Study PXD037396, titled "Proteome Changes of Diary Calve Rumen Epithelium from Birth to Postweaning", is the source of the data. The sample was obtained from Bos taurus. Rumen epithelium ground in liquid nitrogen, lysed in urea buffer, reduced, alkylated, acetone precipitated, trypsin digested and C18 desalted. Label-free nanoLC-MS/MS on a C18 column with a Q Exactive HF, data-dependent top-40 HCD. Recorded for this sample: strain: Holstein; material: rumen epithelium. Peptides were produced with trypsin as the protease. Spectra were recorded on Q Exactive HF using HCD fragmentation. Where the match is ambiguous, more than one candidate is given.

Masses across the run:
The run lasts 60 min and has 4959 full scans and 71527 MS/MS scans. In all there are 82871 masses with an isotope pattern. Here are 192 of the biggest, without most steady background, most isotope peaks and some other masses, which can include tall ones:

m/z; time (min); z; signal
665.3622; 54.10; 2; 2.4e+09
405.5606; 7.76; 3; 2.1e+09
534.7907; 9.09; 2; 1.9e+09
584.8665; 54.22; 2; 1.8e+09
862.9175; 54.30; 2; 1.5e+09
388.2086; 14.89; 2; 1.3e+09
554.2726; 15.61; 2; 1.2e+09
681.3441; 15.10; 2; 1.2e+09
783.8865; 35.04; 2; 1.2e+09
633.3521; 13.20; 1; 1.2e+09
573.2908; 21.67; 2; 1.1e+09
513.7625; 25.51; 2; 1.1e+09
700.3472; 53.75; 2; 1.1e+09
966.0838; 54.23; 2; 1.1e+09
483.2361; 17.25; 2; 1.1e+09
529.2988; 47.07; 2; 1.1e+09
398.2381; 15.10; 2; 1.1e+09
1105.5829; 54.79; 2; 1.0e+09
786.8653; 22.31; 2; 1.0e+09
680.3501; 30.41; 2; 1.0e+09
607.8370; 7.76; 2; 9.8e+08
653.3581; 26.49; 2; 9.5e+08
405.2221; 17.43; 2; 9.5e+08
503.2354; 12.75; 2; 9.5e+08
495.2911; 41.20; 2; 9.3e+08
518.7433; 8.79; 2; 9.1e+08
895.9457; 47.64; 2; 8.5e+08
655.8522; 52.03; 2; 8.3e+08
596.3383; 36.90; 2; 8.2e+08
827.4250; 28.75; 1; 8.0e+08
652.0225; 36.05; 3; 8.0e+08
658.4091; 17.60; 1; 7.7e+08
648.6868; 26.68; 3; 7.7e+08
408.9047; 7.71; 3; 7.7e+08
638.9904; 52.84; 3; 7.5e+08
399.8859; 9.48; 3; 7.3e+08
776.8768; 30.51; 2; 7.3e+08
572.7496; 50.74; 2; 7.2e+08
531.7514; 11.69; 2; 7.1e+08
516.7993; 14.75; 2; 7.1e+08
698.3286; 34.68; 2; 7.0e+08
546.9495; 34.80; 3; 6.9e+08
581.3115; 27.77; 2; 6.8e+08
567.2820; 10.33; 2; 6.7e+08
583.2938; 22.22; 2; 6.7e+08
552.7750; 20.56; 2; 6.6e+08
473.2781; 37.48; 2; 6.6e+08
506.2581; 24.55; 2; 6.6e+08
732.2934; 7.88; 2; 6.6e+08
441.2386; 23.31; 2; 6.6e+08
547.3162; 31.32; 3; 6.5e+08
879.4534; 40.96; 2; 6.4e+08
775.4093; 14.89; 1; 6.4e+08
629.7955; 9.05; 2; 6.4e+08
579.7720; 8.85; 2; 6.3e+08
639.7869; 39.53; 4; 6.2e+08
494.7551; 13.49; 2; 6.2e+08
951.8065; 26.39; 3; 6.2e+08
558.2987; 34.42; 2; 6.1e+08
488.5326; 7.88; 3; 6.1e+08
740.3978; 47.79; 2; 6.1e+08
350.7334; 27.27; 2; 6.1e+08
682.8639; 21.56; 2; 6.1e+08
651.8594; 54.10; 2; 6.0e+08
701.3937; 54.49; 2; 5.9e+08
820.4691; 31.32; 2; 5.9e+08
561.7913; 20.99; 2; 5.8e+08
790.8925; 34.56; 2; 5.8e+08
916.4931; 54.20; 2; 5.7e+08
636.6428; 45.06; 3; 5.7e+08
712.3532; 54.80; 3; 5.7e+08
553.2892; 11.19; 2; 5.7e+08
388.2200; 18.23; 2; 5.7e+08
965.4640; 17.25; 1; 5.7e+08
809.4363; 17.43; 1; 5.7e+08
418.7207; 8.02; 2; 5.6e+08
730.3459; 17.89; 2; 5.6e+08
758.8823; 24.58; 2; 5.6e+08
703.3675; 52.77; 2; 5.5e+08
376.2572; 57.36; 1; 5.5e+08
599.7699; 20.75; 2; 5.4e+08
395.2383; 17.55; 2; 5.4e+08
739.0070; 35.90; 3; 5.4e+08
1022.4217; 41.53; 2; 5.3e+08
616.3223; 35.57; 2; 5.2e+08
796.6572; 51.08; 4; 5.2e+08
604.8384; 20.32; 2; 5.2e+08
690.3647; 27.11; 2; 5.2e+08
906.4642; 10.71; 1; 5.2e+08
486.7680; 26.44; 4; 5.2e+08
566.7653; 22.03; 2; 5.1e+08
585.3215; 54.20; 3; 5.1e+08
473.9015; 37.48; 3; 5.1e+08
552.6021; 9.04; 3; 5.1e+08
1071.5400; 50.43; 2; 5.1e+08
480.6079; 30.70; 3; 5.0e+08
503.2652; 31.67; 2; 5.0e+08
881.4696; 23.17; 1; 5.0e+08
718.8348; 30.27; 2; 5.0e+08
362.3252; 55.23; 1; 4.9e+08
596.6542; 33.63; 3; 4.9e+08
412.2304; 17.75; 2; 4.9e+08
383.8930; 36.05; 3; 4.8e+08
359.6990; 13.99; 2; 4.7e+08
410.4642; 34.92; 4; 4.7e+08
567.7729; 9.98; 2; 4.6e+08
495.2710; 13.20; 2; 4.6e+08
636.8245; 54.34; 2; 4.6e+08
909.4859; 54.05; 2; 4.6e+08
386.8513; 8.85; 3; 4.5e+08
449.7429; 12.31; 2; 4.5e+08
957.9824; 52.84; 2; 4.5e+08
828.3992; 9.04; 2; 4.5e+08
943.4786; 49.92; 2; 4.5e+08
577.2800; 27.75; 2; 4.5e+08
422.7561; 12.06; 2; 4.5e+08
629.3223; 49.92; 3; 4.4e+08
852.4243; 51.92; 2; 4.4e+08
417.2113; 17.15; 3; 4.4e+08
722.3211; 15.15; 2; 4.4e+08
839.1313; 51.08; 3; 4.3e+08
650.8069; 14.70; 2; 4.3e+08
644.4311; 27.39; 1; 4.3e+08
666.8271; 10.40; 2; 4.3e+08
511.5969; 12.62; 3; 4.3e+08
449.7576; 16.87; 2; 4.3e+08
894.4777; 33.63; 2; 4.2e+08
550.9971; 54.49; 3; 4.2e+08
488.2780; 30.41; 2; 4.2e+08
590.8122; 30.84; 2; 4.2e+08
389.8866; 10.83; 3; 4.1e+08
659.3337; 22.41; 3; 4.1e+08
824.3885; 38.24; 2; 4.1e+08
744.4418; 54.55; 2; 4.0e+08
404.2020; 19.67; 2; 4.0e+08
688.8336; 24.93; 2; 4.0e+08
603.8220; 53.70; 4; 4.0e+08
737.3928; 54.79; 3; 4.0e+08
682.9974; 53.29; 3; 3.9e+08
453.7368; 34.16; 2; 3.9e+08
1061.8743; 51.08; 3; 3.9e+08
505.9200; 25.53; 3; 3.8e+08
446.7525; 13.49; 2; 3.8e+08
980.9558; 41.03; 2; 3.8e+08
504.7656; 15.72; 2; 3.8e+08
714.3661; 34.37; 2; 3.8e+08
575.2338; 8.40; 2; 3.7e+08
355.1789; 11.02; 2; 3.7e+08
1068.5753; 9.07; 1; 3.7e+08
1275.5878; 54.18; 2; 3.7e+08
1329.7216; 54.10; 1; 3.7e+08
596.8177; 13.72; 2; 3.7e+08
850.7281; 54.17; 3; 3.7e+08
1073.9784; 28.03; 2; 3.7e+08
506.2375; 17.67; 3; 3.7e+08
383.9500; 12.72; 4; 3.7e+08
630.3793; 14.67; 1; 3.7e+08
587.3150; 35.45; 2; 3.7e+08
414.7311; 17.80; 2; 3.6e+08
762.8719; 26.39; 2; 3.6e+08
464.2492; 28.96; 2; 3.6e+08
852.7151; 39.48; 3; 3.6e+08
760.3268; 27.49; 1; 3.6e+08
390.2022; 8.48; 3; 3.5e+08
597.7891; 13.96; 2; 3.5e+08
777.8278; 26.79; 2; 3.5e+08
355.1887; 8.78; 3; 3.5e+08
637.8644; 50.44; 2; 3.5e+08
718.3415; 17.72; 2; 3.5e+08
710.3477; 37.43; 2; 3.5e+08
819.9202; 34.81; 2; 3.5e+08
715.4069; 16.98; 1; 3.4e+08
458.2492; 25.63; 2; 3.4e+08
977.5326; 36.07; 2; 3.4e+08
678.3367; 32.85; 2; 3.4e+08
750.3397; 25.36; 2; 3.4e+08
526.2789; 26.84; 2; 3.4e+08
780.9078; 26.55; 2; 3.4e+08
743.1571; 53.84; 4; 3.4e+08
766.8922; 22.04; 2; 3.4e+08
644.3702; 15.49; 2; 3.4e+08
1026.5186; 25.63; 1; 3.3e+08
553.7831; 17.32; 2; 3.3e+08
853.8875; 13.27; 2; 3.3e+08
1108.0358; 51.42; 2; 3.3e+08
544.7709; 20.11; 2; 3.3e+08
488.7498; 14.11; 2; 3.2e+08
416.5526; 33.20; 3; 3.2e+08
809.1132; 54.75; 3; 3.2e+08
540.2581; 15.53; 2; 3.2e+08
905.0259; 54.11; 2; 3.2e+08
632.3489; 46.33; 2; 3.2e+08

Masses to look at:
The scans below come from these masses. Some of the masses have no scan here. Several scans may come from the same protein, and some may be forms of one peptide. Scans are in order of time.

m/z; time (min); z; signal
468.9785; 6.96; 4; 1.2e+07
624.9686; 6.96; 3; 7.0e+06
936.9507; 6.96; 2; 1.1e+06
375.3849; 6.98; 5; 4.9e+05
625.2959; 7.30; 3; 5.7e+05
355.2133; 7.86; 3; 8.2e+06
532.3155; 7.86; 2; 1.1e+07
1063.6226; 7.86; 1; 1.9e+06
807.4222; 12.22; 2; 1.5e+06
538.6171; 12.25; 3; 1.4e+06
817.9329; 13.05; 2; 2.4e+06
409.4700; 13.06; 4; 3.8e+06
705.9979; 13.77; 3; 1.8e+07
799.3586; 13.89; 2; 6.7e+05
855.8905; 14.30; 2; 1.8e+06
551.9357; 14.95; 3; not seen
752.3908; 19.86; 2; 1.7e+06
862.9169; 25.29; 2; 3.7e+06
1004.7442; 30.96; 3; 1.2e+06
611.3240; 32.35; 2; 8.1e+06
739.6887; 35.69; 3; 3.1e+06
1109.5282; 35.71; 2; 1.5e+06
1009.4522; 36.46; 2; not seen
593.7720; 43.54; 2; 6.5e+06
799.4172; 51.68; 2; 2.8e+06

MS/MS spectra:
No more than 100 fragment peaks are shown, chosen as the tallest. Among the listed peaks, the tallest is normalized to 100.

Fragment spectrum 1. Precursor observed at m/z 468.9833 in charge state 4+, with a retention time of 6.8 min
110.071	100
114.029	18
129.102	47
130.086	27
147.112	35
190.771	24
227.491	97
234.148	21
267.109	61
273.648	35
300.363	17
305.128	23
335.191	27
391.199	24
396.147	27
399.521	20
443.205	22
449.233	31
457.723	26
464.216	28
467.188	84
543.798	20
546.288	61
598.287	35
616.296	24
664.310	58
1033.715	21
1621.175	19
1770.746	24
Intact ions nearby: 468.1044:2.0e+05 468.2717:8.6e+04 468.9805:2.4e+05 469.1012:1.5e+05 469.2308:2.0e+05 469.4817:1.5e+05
Best candidate: HEEAPGHRPTTNPNTSK
Confidence: 0.90
Annotation: y1 147.112, y2 234.148, y3 335.191, y4 449.233, y5 546.288, y5^2+ 273.648, b2 267.109, b3 396.147, b4 467.188, b8^2+ 457.723, b12^2+ 664.310, b12^3+ 443.205, y1-18 129.102, y1-17 130.086, b11-18^2+ 598.287, immonium H 110.071

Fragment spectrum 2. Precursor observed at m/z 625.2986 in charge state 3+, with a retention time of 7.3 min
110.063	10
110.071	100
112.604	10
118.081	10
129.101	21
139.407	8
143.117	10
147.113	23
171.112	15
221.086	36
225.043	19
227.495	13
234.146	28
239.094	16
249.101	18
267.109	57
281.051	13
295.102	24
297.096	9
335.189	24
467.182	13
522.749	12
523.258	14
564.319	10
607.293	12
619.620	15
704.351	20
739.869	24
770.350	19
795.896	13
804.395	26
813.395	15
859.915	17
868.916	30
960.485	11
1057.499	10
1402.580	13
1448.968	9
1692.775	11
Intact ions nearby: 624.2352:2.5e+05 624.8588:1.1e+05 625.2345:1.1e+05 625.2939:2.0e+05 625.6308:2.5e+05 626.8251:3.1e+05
Against scan 1, this peptide measures about 0.97 Da heavier. The peaks in common include scan 1's b2, b4, y1, y2 and y3.
Best candidate: HEEAPGHRPTTNPN(+0.98)TSK
Confidence: 0.90
Other candidates: HEEAPGHRPTTN(+0.98)PNTSK (prob. 0.05)
Annotation (first sequence): y1 147.113, y2 234.146, y3 335.189, y13^2+ 704.351, y14^2+ 739.869, y15^2+ 804.395, y16^2+ 868.916, b2 267.109, b4 467.182, b11^2+ 607.293, b14^2+ 770.350, y1-18 129.101, y16-18^2+ 859.915, b2-18 249.101, parent-17^3+ 619.620, immonium H 110.071

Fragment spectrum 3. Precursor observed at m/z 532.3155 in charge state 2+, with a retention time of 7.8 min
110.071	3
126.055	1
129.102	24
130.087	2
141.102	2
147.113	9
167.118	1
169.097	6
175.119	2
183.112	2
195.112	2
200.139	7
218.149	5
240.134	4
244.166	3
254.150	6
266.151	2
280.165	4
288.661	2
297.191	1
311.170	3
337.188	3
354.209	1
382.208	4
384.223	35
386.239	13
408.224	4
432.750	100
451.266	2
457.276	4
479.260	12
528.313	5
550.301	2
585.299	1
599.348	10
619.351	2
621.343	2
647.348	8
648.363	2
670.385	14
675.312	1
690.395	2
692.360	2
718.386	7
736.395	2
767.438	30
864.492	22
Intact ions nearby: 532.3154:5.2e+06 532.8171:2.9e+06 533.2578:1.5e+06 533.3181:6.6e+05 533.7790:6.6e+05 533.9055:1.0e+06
Best candidate: AKPPAAAAPAAK
Confidence: 0.99
Annotation: y1 147.113, y2 218.149, y4 386.239, y5 457.276, y6 528.313, y7 599.348, y8 670.385, y9 767.438, y9^2+ 384.223, y10 864.492, y10^2+ 432.750, b2 200.139, b3 297.191, y1-18 129.102, y1-17 130.087, b2-17 183.112, b3-17 280.165, internal PA-28 141.102, internal PP-28 167.118, internal PA 169.097, internal PP 195.112, internal PAA 240.134, internal PPA 266.151, internal PAAA 311.170, internal PPAA 337.188, internal PAAAA 382.208, internal PPAAA 408.224, internal PPAAAA 479.260

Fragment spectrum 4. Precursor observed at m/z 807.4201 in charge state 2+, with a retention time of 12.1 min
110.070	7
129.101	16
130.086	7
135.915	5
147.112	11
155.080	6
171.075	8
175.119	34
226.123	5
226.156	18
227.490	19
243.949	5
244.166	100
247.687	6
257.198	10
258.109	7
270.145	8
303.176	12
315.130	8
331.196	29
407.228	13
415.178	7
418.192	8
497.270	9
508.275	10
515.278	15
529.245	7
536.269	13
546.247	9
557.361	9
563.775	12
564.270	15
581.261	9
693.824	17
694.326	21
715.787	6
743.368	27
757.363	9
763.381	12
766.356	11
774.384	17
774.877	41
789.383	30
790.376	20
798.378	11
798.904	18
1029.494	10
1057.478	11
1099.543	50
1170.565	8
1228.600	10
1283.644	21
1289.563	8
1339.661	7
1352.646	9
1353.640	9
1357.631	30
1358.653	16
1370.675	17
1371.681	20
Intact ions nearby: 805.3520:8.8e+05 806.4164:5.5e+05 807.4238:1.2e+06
Best candidate: KKEEPSQDDIISPK
Confidence: 0.99
Annotation: y1 147.112, y2 244.166, y3 331.196, y5 557.361, y10 1099.543, y11 1228.600, y12 1357.631, y13^2+ 743.368, b2 257.198, b4 515.278, b9 1057.478, b9^2+ 529.245, b10 1170.565, b11 1283.644, b12 1370.675, y1-18 129.101, y1-17 130.086, y2-18 226.156, y12-18 1339.661, b4-18 497.270, b12-18 1352.646, b12-17 1353.640, parent-17^2+ 798.904, b12 13C 1371.681

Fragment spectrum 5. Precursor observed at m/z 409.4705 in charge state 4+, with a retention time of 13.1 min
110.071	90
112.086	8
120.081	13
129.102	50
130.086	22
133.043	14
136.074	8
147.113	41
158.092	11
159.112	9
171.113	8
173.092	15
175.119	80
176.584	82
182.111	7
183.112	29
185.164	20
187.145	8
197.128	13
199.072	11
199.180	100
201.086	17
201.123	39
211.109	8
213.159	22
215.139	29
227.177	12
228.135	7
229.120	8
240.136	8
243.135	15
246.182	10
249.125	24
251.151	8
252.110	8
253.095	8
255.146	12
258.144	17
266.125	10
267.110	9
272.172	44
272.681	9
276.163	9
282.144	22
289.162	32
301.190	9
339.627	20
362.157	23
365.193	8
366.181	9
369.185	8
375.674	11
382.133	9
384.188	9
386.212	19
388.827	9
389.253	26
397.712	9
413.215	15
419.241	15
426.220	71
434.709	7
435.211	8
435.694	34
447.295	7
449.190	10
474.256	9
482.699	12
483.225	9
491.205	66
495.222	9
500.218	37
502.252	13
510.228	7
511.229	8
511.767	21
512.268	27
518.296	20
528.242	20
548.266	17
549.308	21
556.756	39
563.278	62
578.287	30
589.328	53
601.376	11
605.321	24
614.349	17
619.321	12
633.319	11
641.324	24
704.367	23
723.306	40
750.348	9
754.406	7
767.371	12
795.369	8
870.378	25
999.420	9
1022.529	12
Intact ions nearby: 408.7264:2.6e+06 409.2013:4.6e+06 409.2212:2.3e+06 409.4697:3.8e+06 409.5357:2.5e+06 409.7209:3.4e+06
Best candidate: KAAHETEIILDHEK as its M+1 isotope
Confidence: 0.90
Annotation: y1 147.113, y3 413.215, y4 528.242, y5 641.324, y6 754.406, b7 767.371, b7^2+ 384.188, y1-18 129.102, y1-17 130.086, y2-18 258.144, y4-18 510.228, b2-17 183.112, b7-17 750.348, b7-17^2+ 375.674, immonium H 110.071, y4-18 13C 511.229

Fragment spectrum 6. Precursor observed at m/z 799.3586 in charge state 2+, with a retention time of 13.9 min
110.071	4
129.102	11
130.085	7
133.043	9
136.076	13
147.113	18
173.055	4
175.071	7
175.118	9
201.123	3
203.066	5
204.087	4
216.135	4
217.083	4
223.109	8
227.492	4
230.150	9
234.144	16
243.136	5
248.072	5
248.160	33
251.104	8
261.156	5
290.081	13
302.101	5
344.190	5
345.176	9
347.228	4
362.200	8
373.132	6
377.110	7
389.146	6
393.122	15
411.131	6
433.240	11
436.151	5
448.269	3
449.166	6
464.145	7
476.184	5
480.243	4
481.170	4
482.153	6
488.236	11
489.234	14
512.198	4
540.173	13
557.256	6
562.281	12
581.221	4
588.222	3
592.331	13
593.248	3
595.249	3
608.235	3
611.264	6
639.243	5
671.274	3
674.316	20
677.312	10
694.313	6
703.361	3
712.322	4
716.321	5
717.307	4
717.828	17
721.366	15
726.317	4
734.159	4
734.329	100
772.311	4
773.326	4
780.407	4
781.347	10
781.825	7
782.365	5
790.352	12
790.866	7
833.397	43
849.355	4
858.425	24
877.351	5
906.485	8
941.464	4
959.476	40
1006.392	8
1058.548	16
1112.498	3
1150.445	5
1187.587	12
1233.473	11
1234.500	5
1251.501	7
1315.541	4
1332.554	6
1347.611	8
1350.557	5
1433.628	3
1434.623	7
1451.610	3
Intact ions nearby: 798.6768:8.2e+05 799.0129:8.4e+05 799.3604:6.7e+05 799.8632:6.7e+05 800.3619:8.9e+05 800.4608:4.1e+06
Best candidate: YSC(+57.02)EVTHEGSTVTK
Confidence: 0.99
Annotation: y1 147.113, y2 248.160, y3 347.228, y4 448.269, y6 592.331, y7 721.366, y8 858.425, y9 959.476, y9^2+ 480.243, y10 1058.548, y11 1187.587, y12 1347.611, y12^2+ 674.316, y13^2+ 717.828, b2 251.104, b3 411.131, b4 540.173, b5 639.243, b7 877.351, b8 1006.392, b10 1150.445, b11 1251.501, b12 1350.557, b13 1451.610, b13^2+ 726.317, y1-18 129.102, y1-17 130.085, y2-18 230.150, y7-18 703.361, y9-18 941.464, b3-18 393.122, b11-18 1233.473, b12-18 1332.554, b13-18^2+ 717.307, a2 223.109, a7 849.355, parent-18^2+ 790.352, internal VT 201.123, internal SC(+57.02) 248.072, internal C(+57.02)E 290.081, internal GSTV 345.176, internal SC(+57.02)E 377.110, internal C(+57.02)EV 389.146, internal SC(+57.02)EV 476.184, immonium H 110.071, immonium C(cam) 133.043, immonium Y 136.076

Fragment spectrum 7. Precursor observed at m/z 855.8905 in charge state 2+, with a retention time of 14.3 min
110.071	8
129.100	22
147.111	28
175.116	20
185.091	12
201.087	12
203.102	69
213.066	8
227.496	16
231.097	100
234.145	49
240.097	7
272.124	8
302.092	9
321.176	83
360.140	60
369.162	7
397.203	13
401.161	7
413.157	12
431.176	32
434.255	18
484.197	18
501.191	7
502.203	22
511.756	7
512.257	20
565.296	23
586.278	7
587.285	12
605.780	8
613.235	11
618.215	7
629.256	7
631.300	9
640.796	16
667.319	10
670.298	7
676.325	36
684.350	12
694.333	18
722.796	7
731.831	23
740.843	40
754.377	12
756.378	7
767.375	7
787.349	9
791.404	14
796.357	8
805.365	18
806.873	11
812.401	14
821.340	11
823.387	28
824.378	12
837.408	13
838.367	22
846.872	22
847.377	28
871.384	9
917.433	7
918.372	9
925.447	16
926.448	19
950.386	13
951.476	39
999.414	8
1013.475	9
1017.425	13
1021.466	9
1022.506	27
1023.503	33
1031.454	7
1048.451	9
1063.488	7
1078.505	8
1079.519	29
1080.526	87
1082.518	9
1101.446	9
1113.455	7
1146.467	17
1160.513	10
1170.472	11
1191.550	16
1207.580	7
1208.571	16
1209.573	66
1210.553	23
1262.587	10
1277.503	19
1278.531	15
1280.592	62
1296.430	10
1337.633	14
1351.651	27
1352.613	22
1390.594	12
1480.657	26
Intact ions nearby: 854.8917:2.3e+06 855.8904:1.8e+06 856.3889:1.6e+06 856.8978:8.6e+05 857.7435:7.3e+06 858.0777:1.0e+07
Best candidate: TEEAAEEKEEMISSK
Confidence: 0.99
Annotation: y1 147.111, y2 234.145, y3 321.176, y4 434.255, y5 565.296, y6 694.333, y7 823.387, y8 951.476, y9 1080.526, y10 1209.573, y11 1280.592, y11^2+ 640.796, y12 1351.651, y12^2+ 676.325, y13 1480.657, y13^2+ 740.843, y14^2+ 805.365, b2 231.097, b3 360.140, b4 431.176, b9 1017.425, b10 1146.467, b11 1277.503, b12 1390.594, y1-18 129.100, y9-17 1063.488, y10-18 1191.550, y11-18 1262.587, y12-18^2+ 667.319, y13-18^2+ 731.831, y14-18^2+ 796.357, b5-18 484.197, b6-18 613.235, b8-17 871.384, b9-18 999.414, a2 203.102, parent-18^2+ 846.872, parent-17^2+ 847.377, internal EA 201.087, internal EAA 272.124

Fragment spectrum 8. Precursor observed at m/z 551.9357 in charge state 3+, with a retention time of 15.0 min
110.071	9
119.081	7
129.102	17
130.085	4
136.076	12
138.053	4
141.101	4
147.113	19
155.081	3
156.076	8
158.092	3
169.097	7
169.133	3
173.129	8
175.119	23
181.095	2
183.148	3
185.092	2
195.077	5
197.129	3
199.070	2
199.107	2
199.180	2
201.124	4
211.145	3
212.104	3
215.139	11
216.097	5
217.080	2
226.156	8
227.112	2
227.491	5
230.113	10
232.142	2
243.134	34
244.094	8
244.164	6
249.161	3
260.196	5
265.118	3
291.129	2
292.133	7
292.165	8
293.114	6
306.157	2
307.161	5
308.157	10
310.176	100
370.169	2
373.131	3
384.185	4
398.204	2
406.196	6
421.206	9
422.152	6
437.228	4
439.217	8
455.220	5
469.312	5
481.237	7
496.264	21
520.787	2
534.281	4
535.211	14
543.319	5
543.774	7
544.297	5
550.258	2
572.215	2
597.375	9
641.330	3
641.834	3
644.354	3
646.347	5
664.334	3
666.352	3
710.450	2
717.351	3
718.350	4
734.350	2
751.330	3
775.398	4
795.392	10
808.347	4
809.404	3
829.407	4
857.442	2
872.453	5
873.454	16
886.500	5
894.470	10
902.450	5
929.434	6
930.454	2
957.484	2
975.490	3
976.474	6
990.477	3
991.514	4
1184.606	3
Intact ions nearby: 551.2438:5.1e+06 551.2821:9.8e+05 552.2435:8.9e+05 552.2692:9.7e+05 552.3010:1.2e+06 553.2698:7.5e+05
Best candidate: NEEPSEEELGAPKPK
Confidence: 0.90
Annotation: y1 147.113, y2 244.164, y4 469.312, y6 597.375, y7 710.450, y11 1184.606, y12^2+ 641.330, b2 244.094, b3 373.131, y1-18 129.102, y1-17 130.085, y2-18 226.156, a2 216.097, y12^2+ 13C 641.834

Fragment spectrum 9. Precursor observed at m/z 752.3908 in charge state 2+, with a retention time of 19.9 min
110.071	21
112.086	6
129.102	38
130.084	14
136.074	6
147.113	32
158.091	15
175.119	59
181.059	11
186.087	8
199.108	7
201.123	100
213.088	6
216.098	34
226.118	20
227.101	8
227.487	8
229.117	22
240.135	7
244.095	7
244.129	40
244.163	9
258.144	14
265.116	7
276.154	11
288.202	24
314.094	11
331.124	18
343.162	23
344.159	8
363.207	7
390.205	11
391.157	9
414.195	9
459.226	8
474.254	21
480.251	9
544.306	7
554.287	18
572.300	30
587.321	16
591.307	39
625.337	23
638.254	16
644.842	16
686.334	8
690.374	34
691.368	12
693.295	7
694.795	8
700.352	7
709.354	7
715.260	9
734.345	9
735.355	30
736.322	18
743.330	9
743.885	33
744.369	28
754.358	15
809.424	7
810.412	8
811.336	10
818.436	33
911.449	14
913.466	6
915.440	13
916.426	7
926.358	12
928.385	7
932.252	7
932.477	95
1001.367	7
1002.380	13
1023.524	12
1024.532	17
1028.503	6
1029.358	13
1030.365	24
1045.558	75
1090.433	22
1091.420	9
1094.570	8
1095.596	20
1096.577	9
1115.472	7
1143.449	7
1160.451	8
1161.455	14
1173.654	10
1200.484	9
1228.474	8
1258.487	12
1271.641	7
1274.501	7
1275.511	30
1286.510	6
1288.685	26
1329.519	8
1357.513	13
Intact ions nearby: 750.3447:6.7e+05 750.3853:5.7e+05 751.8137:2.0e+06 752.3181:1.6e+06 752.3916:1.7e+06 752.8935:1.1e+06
Best candidate: SQDKLNQVSSEIR
Confidence: 0.99
Annotation: y1 175.119, y2 288.202, y5 591.307, y6 690.374, y7 818.436, y8 932.477, y9 1045.558, y10 1173.654, y10^2+ 587.321, y11 1288.685, y11^2+ 644.842, b2 216.098, b3 331.124, b4 459.226, b5 572.300, b6 686.334, b8 913.466, y1-17 158.091, y8-17 915.440, y11-17 1271.641, y12-17^2+ 700.352, b3-17 314.094, b5-18 554.287, a5 544.306, parent-17^2+ 743.885, immonium R-17 112.086

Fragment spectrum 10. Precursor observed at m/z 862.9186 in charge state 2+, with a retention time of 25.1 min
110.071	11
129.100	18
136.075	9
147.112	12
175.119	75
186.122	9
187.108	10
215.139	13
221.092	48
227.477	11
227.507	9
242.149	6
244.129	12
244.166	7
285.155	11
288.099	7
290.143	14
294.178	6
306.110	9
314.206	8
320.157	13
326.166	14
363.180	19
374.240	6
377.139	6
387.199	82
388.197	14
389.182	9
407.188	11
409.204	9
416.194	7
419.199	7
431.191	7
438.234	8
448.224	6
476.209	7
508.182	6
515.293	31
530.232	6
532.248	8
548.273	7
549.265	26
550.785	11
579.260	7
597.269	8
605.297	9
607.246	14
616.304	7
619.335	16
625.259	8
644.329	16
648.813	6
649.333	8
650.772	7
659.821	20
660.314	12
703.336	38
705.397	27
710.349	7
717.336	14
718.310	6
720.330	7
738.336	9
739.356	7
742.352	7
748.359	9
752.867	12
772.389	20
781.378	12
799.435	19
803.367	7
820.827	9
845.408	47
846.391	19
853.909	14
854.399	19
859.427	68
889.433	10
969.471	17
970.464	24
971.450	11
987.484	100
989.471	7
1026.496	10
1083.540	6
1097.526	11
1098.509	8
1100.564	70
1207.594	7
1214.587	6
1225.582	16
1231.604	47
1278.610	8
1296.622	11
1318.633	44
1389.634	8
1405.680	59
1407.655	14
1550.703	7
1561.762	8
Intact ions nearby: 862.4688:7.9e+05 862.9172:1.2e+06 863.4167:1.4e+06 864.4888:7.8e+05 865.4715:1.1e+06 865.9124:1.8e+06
Best candidate: YGVSSMIQSQEKPDR
Confidence: 0.99
Annotation: y1 175.119, y2 290.143, y3 387.199, y4 515.293, y5 644.329, y6 772.389, y7 859.427, y8 987.484, y9 1100.564, y9^2+ 550.785, y10 1231.604, y10^2+ 616.304, y11 1318.633, y11^2+ 659.821, y12 1405.680, y12^2+ 703.336, y13^2+ 752.867, y14 1561.762, y14^2+ 781.378, b2 221.092, b3 320.157, b4 407.188, b6 625.259, b7 738.336, b14 1550.703, y8-18 969.471, y8-17 970.464, y9-17 1083.540, y10-17 1214.587, b4-18 389.182, b5-18 476.209, b6-18 607.246, b7-18 720.330, a6 597.269, a7 710.349, parent-18^2+ 853.909, parent-17^2+ 854.399, internal VS 187.108, internal IQ 242.149, internal GVS 244.129, internal SSM-18 288.099, internal SSM 306.110, immonium Y 136.075

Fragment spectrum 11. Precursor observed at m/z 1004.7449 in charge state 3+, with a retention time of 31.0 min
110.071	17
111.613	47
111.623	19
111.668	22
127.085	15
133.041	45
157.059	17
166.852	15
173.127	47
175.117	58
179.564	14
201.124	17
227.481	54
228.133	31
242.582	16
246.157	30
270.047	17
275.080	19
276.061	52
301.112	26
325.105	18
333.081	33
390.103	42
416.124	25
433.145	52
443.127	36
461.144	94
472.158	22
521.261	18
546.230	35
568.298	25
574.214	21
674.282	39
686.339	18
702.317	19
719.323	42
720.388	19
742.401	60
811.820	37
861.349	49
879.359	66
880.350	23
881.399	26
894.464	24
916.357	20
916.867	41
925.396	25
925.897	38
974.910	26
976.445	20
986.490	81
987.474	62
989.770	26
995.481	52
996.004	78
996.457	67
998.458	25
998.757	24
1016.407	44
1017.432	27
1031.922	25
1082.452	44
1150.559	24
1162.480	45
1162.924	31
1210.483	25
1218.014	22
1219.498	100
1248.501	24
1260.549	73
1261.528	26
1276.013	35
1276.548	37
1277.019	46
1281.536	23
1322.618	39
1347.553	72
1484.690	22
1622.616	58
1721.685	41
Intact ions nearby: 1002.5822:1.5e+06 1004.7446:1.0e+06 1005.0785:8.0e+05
Best candidate: C(+57.02)DGGAINC(+57.02)TNVQVC(+57.02)DSPFHC(+57.02)SQEEAR as its M+1 isotope
Confidence: 0.99
Annotation: y1 175.117, y2 246.157, y6 719.323, y7 879.359, y8 1016.407, y10 1260.549, y11 1347.553, y11^2+ 674.282, y13 1622.616, y13^2+ 811.820, y14 1721.685, y14^2+ 861.349, y15^2+ 925.396, y16^2+ 974.910, y17^2+ 1031.922, y18^2+ 1082.452, y20^2+ 1219.498, y21^2+ 1276.013, b2 276.061, b3 333.081, b4 390.103, b5 461.144, b6 574.214, b11 1162.480, y6-17 702.317, y15-18^2+ 916.357, y15-17^2+ 916.867, y20-18^2+ 1210.483, b5-18 443.127, a1 133.041, a5 433.145, a6 546.230, internal IN 228.133, internal NC(+57.02) 275.080, internal DGGA 301.112, immonium H 110.071, y15^2+ 13C 925.897

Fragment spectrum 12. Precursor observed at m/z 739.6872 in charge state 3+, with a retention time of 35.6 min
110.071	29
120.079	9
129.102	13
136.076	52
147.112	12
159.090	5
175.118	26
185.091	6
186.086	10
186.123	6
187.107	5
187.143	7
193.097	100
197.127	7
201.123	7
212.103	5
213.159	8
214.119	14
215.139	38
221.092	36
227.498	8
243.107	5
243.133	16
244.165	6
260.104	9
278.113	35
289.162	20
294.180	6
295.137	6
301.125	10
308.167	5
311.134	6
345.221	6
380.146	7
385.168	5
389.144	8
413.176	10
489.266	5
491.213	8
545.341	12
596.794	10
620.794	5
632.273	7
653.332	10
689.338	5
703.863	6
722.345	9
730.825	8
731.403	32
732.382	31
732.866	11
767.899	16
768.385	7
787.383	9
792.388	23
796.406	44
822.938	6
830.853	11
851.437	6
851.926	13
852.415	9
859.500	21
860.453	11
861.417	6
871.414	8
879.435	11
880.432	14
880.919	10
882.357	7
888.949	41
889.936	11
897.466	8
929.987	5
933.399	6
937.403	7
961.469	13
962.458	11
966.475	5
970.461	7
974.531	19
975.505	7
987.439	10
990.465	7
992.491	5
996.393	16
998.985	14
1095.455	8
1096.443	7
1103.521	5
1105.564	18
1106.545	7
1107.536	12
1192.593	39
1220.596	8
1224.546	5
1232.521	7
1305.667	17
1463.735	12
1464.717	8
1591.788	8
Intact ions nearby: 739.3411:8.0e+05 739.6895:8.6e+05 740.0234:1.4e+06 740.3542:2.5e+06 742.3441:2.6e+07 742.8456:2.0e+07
Best candidate: GYGYGQGAGTLSMDKGESLGIR
Confidence: 0.99
Annotation: y1 175.118, y3 345.221, y5 545.341, y7 731.403, y8 859.500, y9 974.531, y10 1105.564, y11 1192.593, y11^2+ 596.794, y12 1305.667, y13^2+ 703.863, y14 1463.735, y14^2+ 732.382, y15^2+ 767.899, y16 1591.788, y16^2+ 796.406, y17^2+ 860.453, y18^2+ 888.949, y19^2+ 970.461, y20^2+ 998.985, b2 221.092, b3 278.113, y17-18^2+ 851.437, y17-17^2+ 851.926, y18-17^2+ 880.432, y19-18^2+ 961.469, y20-17^2+ 990.465, b3-18 260.104, b12-17 1095.455, a2 193.097, internal GQ 186.086, internal KG 186.123, internal TL-28 187.143, internal TL-18 197.127, internal LS 201.123, internal TL 215.139, internal GQG 243.107, immonium Y 136.076

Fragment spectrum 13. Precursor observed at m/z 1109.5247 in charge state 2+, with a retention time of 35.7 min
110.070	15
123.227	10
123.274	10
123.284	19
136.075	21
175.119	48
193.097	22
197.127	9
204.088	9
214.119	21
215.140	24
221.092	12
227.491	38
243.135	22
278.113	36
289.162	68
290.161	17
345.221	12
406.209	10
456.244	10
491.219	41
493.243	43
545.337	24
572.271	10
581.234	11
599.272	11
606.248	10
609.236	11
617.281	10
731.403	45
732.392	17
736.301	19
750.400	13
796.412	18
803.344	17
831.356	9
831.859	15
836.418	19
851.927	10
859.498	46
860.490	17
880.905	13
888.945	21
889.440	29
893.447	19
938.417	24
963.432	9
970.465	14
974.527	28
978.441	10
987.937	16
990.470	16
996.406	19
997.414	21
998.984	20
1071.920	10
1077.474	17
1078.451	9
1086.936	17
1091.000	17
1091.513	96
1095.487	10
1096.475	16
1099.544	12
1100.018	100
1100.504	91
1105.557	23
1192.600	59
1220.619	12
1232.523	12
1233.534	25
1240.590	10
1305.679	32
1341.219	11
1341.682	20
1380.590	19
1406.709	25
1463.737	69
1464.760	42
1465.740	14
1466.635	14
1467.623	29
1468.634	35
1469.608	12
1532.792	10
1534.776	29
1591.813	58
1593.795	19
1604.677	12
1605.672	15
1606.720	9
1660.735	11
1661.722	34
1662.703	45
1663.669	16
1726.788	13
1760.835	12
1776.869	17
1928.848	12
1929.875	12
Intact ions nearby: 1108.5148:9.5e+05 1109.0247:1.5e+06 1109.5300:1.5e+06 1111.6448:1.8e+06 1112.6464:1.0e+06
Best candidate: GYGYGQGAGTLSMDKGESLGIR as its M+1 isotope
Confidence: 0.90
Annotation: y1 175.119, y3 345.221, y5 545.337, y7 731.403, y8 859.498, y9 974.527, y10 1105.557, y11 1192.600, y12 1305.679, y13 1406.709, y14 1463.737, y14^2+ 732.392, y15 1534.776, y16 1591.813, y16^2+ 796.412, y18 1776.869, y18^2+ 888.945, y19^2+ 970.465, y20^2+ 998.984, b2 221.092, b3 278.113, b20 1929.875, y17-17^2+ 851.927, y20-17^2+ 990.470, b6-17 609.236, b8-18 736.301, b12-17 1095.487, b15-18 1468.634, b15-17 1469.608, a2 193.097, parent-18^2+ 1100.018, parent-17^2+ 1100.504, internal TL-18 197.127, internal TL 215.140, immonium Y 136.075, y18^2+ 13C 889.440

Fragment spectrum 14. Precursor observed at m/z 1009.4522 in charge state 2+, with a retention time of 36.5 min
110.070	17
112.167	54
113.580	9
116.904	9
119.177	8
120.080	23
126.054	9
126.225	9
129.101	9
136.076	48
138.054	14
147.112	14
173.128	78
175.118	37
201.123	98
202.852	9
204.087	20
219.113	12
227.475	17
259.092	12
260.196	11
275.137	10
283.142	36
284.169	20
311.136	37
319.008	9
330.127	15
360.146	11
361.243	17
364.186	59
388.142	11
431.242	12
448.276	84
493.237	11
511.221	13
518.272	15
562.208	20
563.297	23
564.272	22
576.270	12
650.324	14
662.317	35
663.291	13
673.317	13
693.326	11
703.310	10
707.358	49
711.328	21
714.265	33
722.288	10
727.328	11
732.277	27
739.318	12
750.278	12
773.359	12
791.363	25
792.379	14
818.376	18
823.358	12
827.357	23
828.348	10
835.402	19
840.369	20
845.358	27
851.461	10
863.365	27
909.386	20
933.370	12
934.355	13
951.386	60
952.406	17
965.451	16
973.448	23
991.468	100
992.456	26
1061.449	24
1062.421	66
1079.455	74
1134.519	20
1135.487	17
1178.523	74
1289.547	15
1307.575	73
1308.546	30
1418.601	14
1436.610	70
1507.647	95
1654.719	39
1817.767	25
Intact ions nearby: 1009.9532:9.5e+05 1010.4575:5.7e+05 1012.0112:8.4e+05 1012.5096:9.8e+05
Best candidate: TVYFAEEVQC(+57.02)EGSSFHK
Confidence: 0.99
Annotation: y1 147.112, y2 284.169, y3 431.242, y4 518.272, y6 662.317, y7 791.363, y8 951.386, y9 1079.455, y10 1178.523, y11 1307.575, y12 1436.610, y13 1507.647, y14 1654.719, y15 1817.767, y15^2+ 909.386, b2 201.123, b3 364.186, b6 711.328, b7 840.369, y1-18 129.101, y7-18 773.359, y8-18 933.370, y8-17 934.355, y9-18 1061.449, y9-17 1062.421, y11-18 1289.547, y12-18 1418.601, b4-18 493.237, b5-18 564.272, b6-18 693.326, a2 173.128, internal FA 219.113, internal EE 259.092, internal YF-28 283.142, internal YF 311.136, internal AEE 330.127, internal YFAE 511.221, immonium H 110.070, immonium F 120.080, immonium Y 136.076

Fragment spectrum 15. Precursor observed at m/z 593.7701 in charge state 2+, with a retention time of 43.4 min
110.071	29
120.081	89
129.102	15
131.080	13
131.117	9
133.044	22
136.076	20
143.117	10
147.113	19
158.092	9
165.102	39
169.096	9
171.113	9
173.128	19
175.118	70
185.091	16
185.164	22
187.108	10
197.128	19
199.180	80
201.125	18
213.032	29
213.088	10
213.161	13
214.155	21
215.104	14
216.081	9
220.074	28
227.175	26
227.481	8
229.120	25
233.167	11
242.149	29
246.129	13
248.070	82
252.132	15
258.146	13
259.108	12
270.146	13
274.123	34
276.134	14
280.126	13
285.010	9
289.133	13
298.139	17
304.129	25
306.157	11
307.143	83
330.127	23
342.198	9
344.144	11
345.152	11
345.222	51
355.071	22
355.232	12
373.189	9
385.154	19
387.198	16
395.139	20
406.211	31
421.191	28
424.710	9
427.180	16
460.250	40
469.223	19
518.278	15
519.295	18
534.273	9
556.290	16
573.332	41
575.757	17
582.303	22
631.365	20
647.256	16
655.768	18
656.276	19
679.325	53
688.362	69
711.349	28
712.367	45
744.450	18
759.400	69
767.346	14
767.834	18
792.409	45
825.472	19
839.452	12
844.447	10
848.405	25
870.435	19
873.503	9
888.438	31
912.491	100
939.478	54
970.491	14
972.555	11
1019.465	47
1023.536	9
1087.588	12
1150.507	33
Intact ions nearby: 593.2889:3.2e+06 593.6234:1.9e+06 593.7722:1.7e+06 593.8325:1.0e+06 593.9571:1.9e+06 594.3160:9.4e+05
Best candidate: SC(+57.02)FLC(+57.02)LVC(+57.02)K
Confidence: 0.99
Annotation: y1 147.113, y2 307.143, y3 406.211, y4 519.295, y5 679.325, y6 792.409, y7 939.478, b2 248.070, b3 395.139, y1-18 129.102, y2-18 289.133, a2 220.074, internal C(+57.02)LV 373.189, internal C(+57.02)FL 421.191, internal FLC(+57.02)L 534.273, immonium F 120.081, immonium C(cam) 133.044

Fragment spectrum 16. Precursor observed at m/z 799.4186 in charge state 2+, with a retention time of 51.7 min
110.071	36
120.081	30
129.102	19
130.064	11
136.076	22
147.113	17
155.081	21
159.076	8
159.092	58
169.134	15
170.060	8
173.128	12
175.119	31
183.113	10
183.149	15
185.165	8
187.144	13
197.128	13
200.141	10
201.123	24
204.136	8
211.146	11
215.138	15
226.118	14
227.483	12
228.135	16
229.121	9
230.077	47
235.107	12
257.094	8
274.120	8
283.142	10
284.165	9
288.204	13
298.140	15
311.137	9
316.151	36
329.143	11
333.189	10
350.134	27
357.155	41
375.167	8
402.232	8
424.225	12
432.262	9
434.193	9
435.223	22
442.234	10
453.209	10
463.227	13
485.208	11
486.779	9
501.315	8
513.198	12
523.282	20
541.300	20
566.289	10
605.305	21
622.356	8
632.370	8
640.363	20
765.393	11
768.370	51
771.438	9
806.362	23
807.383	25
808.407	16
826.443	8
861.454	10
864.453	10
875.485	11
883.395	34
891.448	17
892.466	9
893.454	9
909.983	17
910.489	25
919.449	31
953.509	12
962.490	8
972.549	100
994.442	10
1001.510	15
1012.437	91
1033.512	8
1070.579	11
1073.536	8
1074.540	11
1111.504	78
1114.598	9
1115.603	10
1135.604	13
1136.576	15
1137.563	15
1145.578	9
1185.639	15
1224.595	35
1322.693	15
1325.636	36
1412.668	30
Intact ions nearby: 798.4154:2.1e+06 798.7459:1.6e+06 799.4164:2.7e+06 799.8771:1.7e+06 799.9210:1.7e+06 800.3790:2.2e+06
Best candidate: ISDFYPGSVTVVWK
Confidence: 0.99
Annotation: y1 147.113, y2 333.189, y3 432.262, y5 632.370, y8 875.485, y9 972.549, y9^2+ 486.779, y10 1135.604, b2 201.123, b3 316.151, b4 463.227, y1-18 129.102, b2-18 183.113, b3-18 298.140, a2 173.128, a4 435.223, internal SDF 350.134, internal SDFY 513.198, internal PGSVTV 541.300, immonium F 120.081, immonium Y 136.076, immonium W 159.092

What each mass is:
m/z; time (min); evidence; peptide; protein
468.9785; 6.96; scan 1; HEEAPGHRPTTNPNTSK; CSRP1
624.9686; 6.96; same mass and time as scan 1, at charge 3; HEEAPGHRPTTNPNTSK; CSRP1
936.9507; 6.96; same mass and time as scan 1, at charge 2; HEEAPGHRPTTNPNTSK; CSRP1
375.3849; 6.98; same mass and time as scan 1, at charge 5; HEEAPGHRPTTNPNTSK; CSRP1
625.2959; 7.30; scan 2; HEEAPGHRPTTNPN(+0.98)TSK (site uncertain); CSRP1
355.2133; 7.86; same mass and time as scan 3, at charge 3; AKPPAAAAPAAK; RPL29
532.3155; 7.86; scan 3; AKPPAAAAPAAK; RPL29
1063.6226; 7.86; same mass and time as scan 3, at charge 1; AKPPAAAAPAAK; RPL29
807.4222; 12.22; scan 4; KKEEPSQDDIISPK; DDX21
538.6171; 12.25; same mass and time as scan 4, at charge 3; KKEEPSQDDIISPK; DDX21
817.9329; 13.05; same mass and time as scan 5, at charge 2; KAAHETEIILDHEK as its M+1 isotope; RARS1
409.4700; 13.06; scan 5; KAAHETEIILDHEK as its M+1 isotope; RARS1
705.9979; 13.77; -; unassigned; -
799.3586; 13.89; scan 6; YSC(+57.02)EVTHEGSTVTK; IGL@
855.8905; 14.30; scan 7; TEEAAEEKEEMISSK; DDX21
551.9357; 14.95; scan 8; NEEPSEEELGAPKPK; DDX21
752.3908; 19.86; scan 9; SQDKLNQVSSEIR; HSD17B12
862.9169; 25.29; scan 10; YGVSSMIQSQEKPDR; DARS1
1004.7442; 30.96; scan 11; C(+57.02)DGGAINC(+57.02)TNVQVC(+57.02)DSPFHC(+57.02)SQEEAR as its M+1 isotope; PPA2
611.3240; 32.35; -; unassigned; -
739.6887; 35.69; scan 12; GYGYGQGAGTLSMDKGESLGIR; CSRP1
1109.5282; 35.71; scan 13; GYGYGQGAGTLSMDKGESLGIR as its M+1 isotope; CSRP1
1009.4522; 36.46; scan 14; TVYFAEEVQC(+57.02)EGSSFHK; CSRP1
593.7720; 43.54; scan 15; SC(+57.02)FLC(+57.02)LVC(+57.02)K; CSRP1
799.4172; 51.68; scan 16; ISDFYPGSVTVVWK; IGL@

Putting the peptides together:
- Scans 1, 2, 12, 13, 14 and 15: 4 peptides of Cysteine and glycine-rich protein 1 (CSRP1, Q3MHY1). These scans cover residues 16-41 and 70-108 of its 193 residues.
- Scans 4, 7 and 8: 3 peptides of Nucleolar RNA helicase 2 (DDX21, A4FV23). These scans cover residues 41-55, 80-93 and 119-133 of its 784 residues.
- Scans 6 and 16: 2 peptides of IGL@ protein (IGL@, Q3T101). These scans cover residues 159-172 and 214-227 of its 235 residues.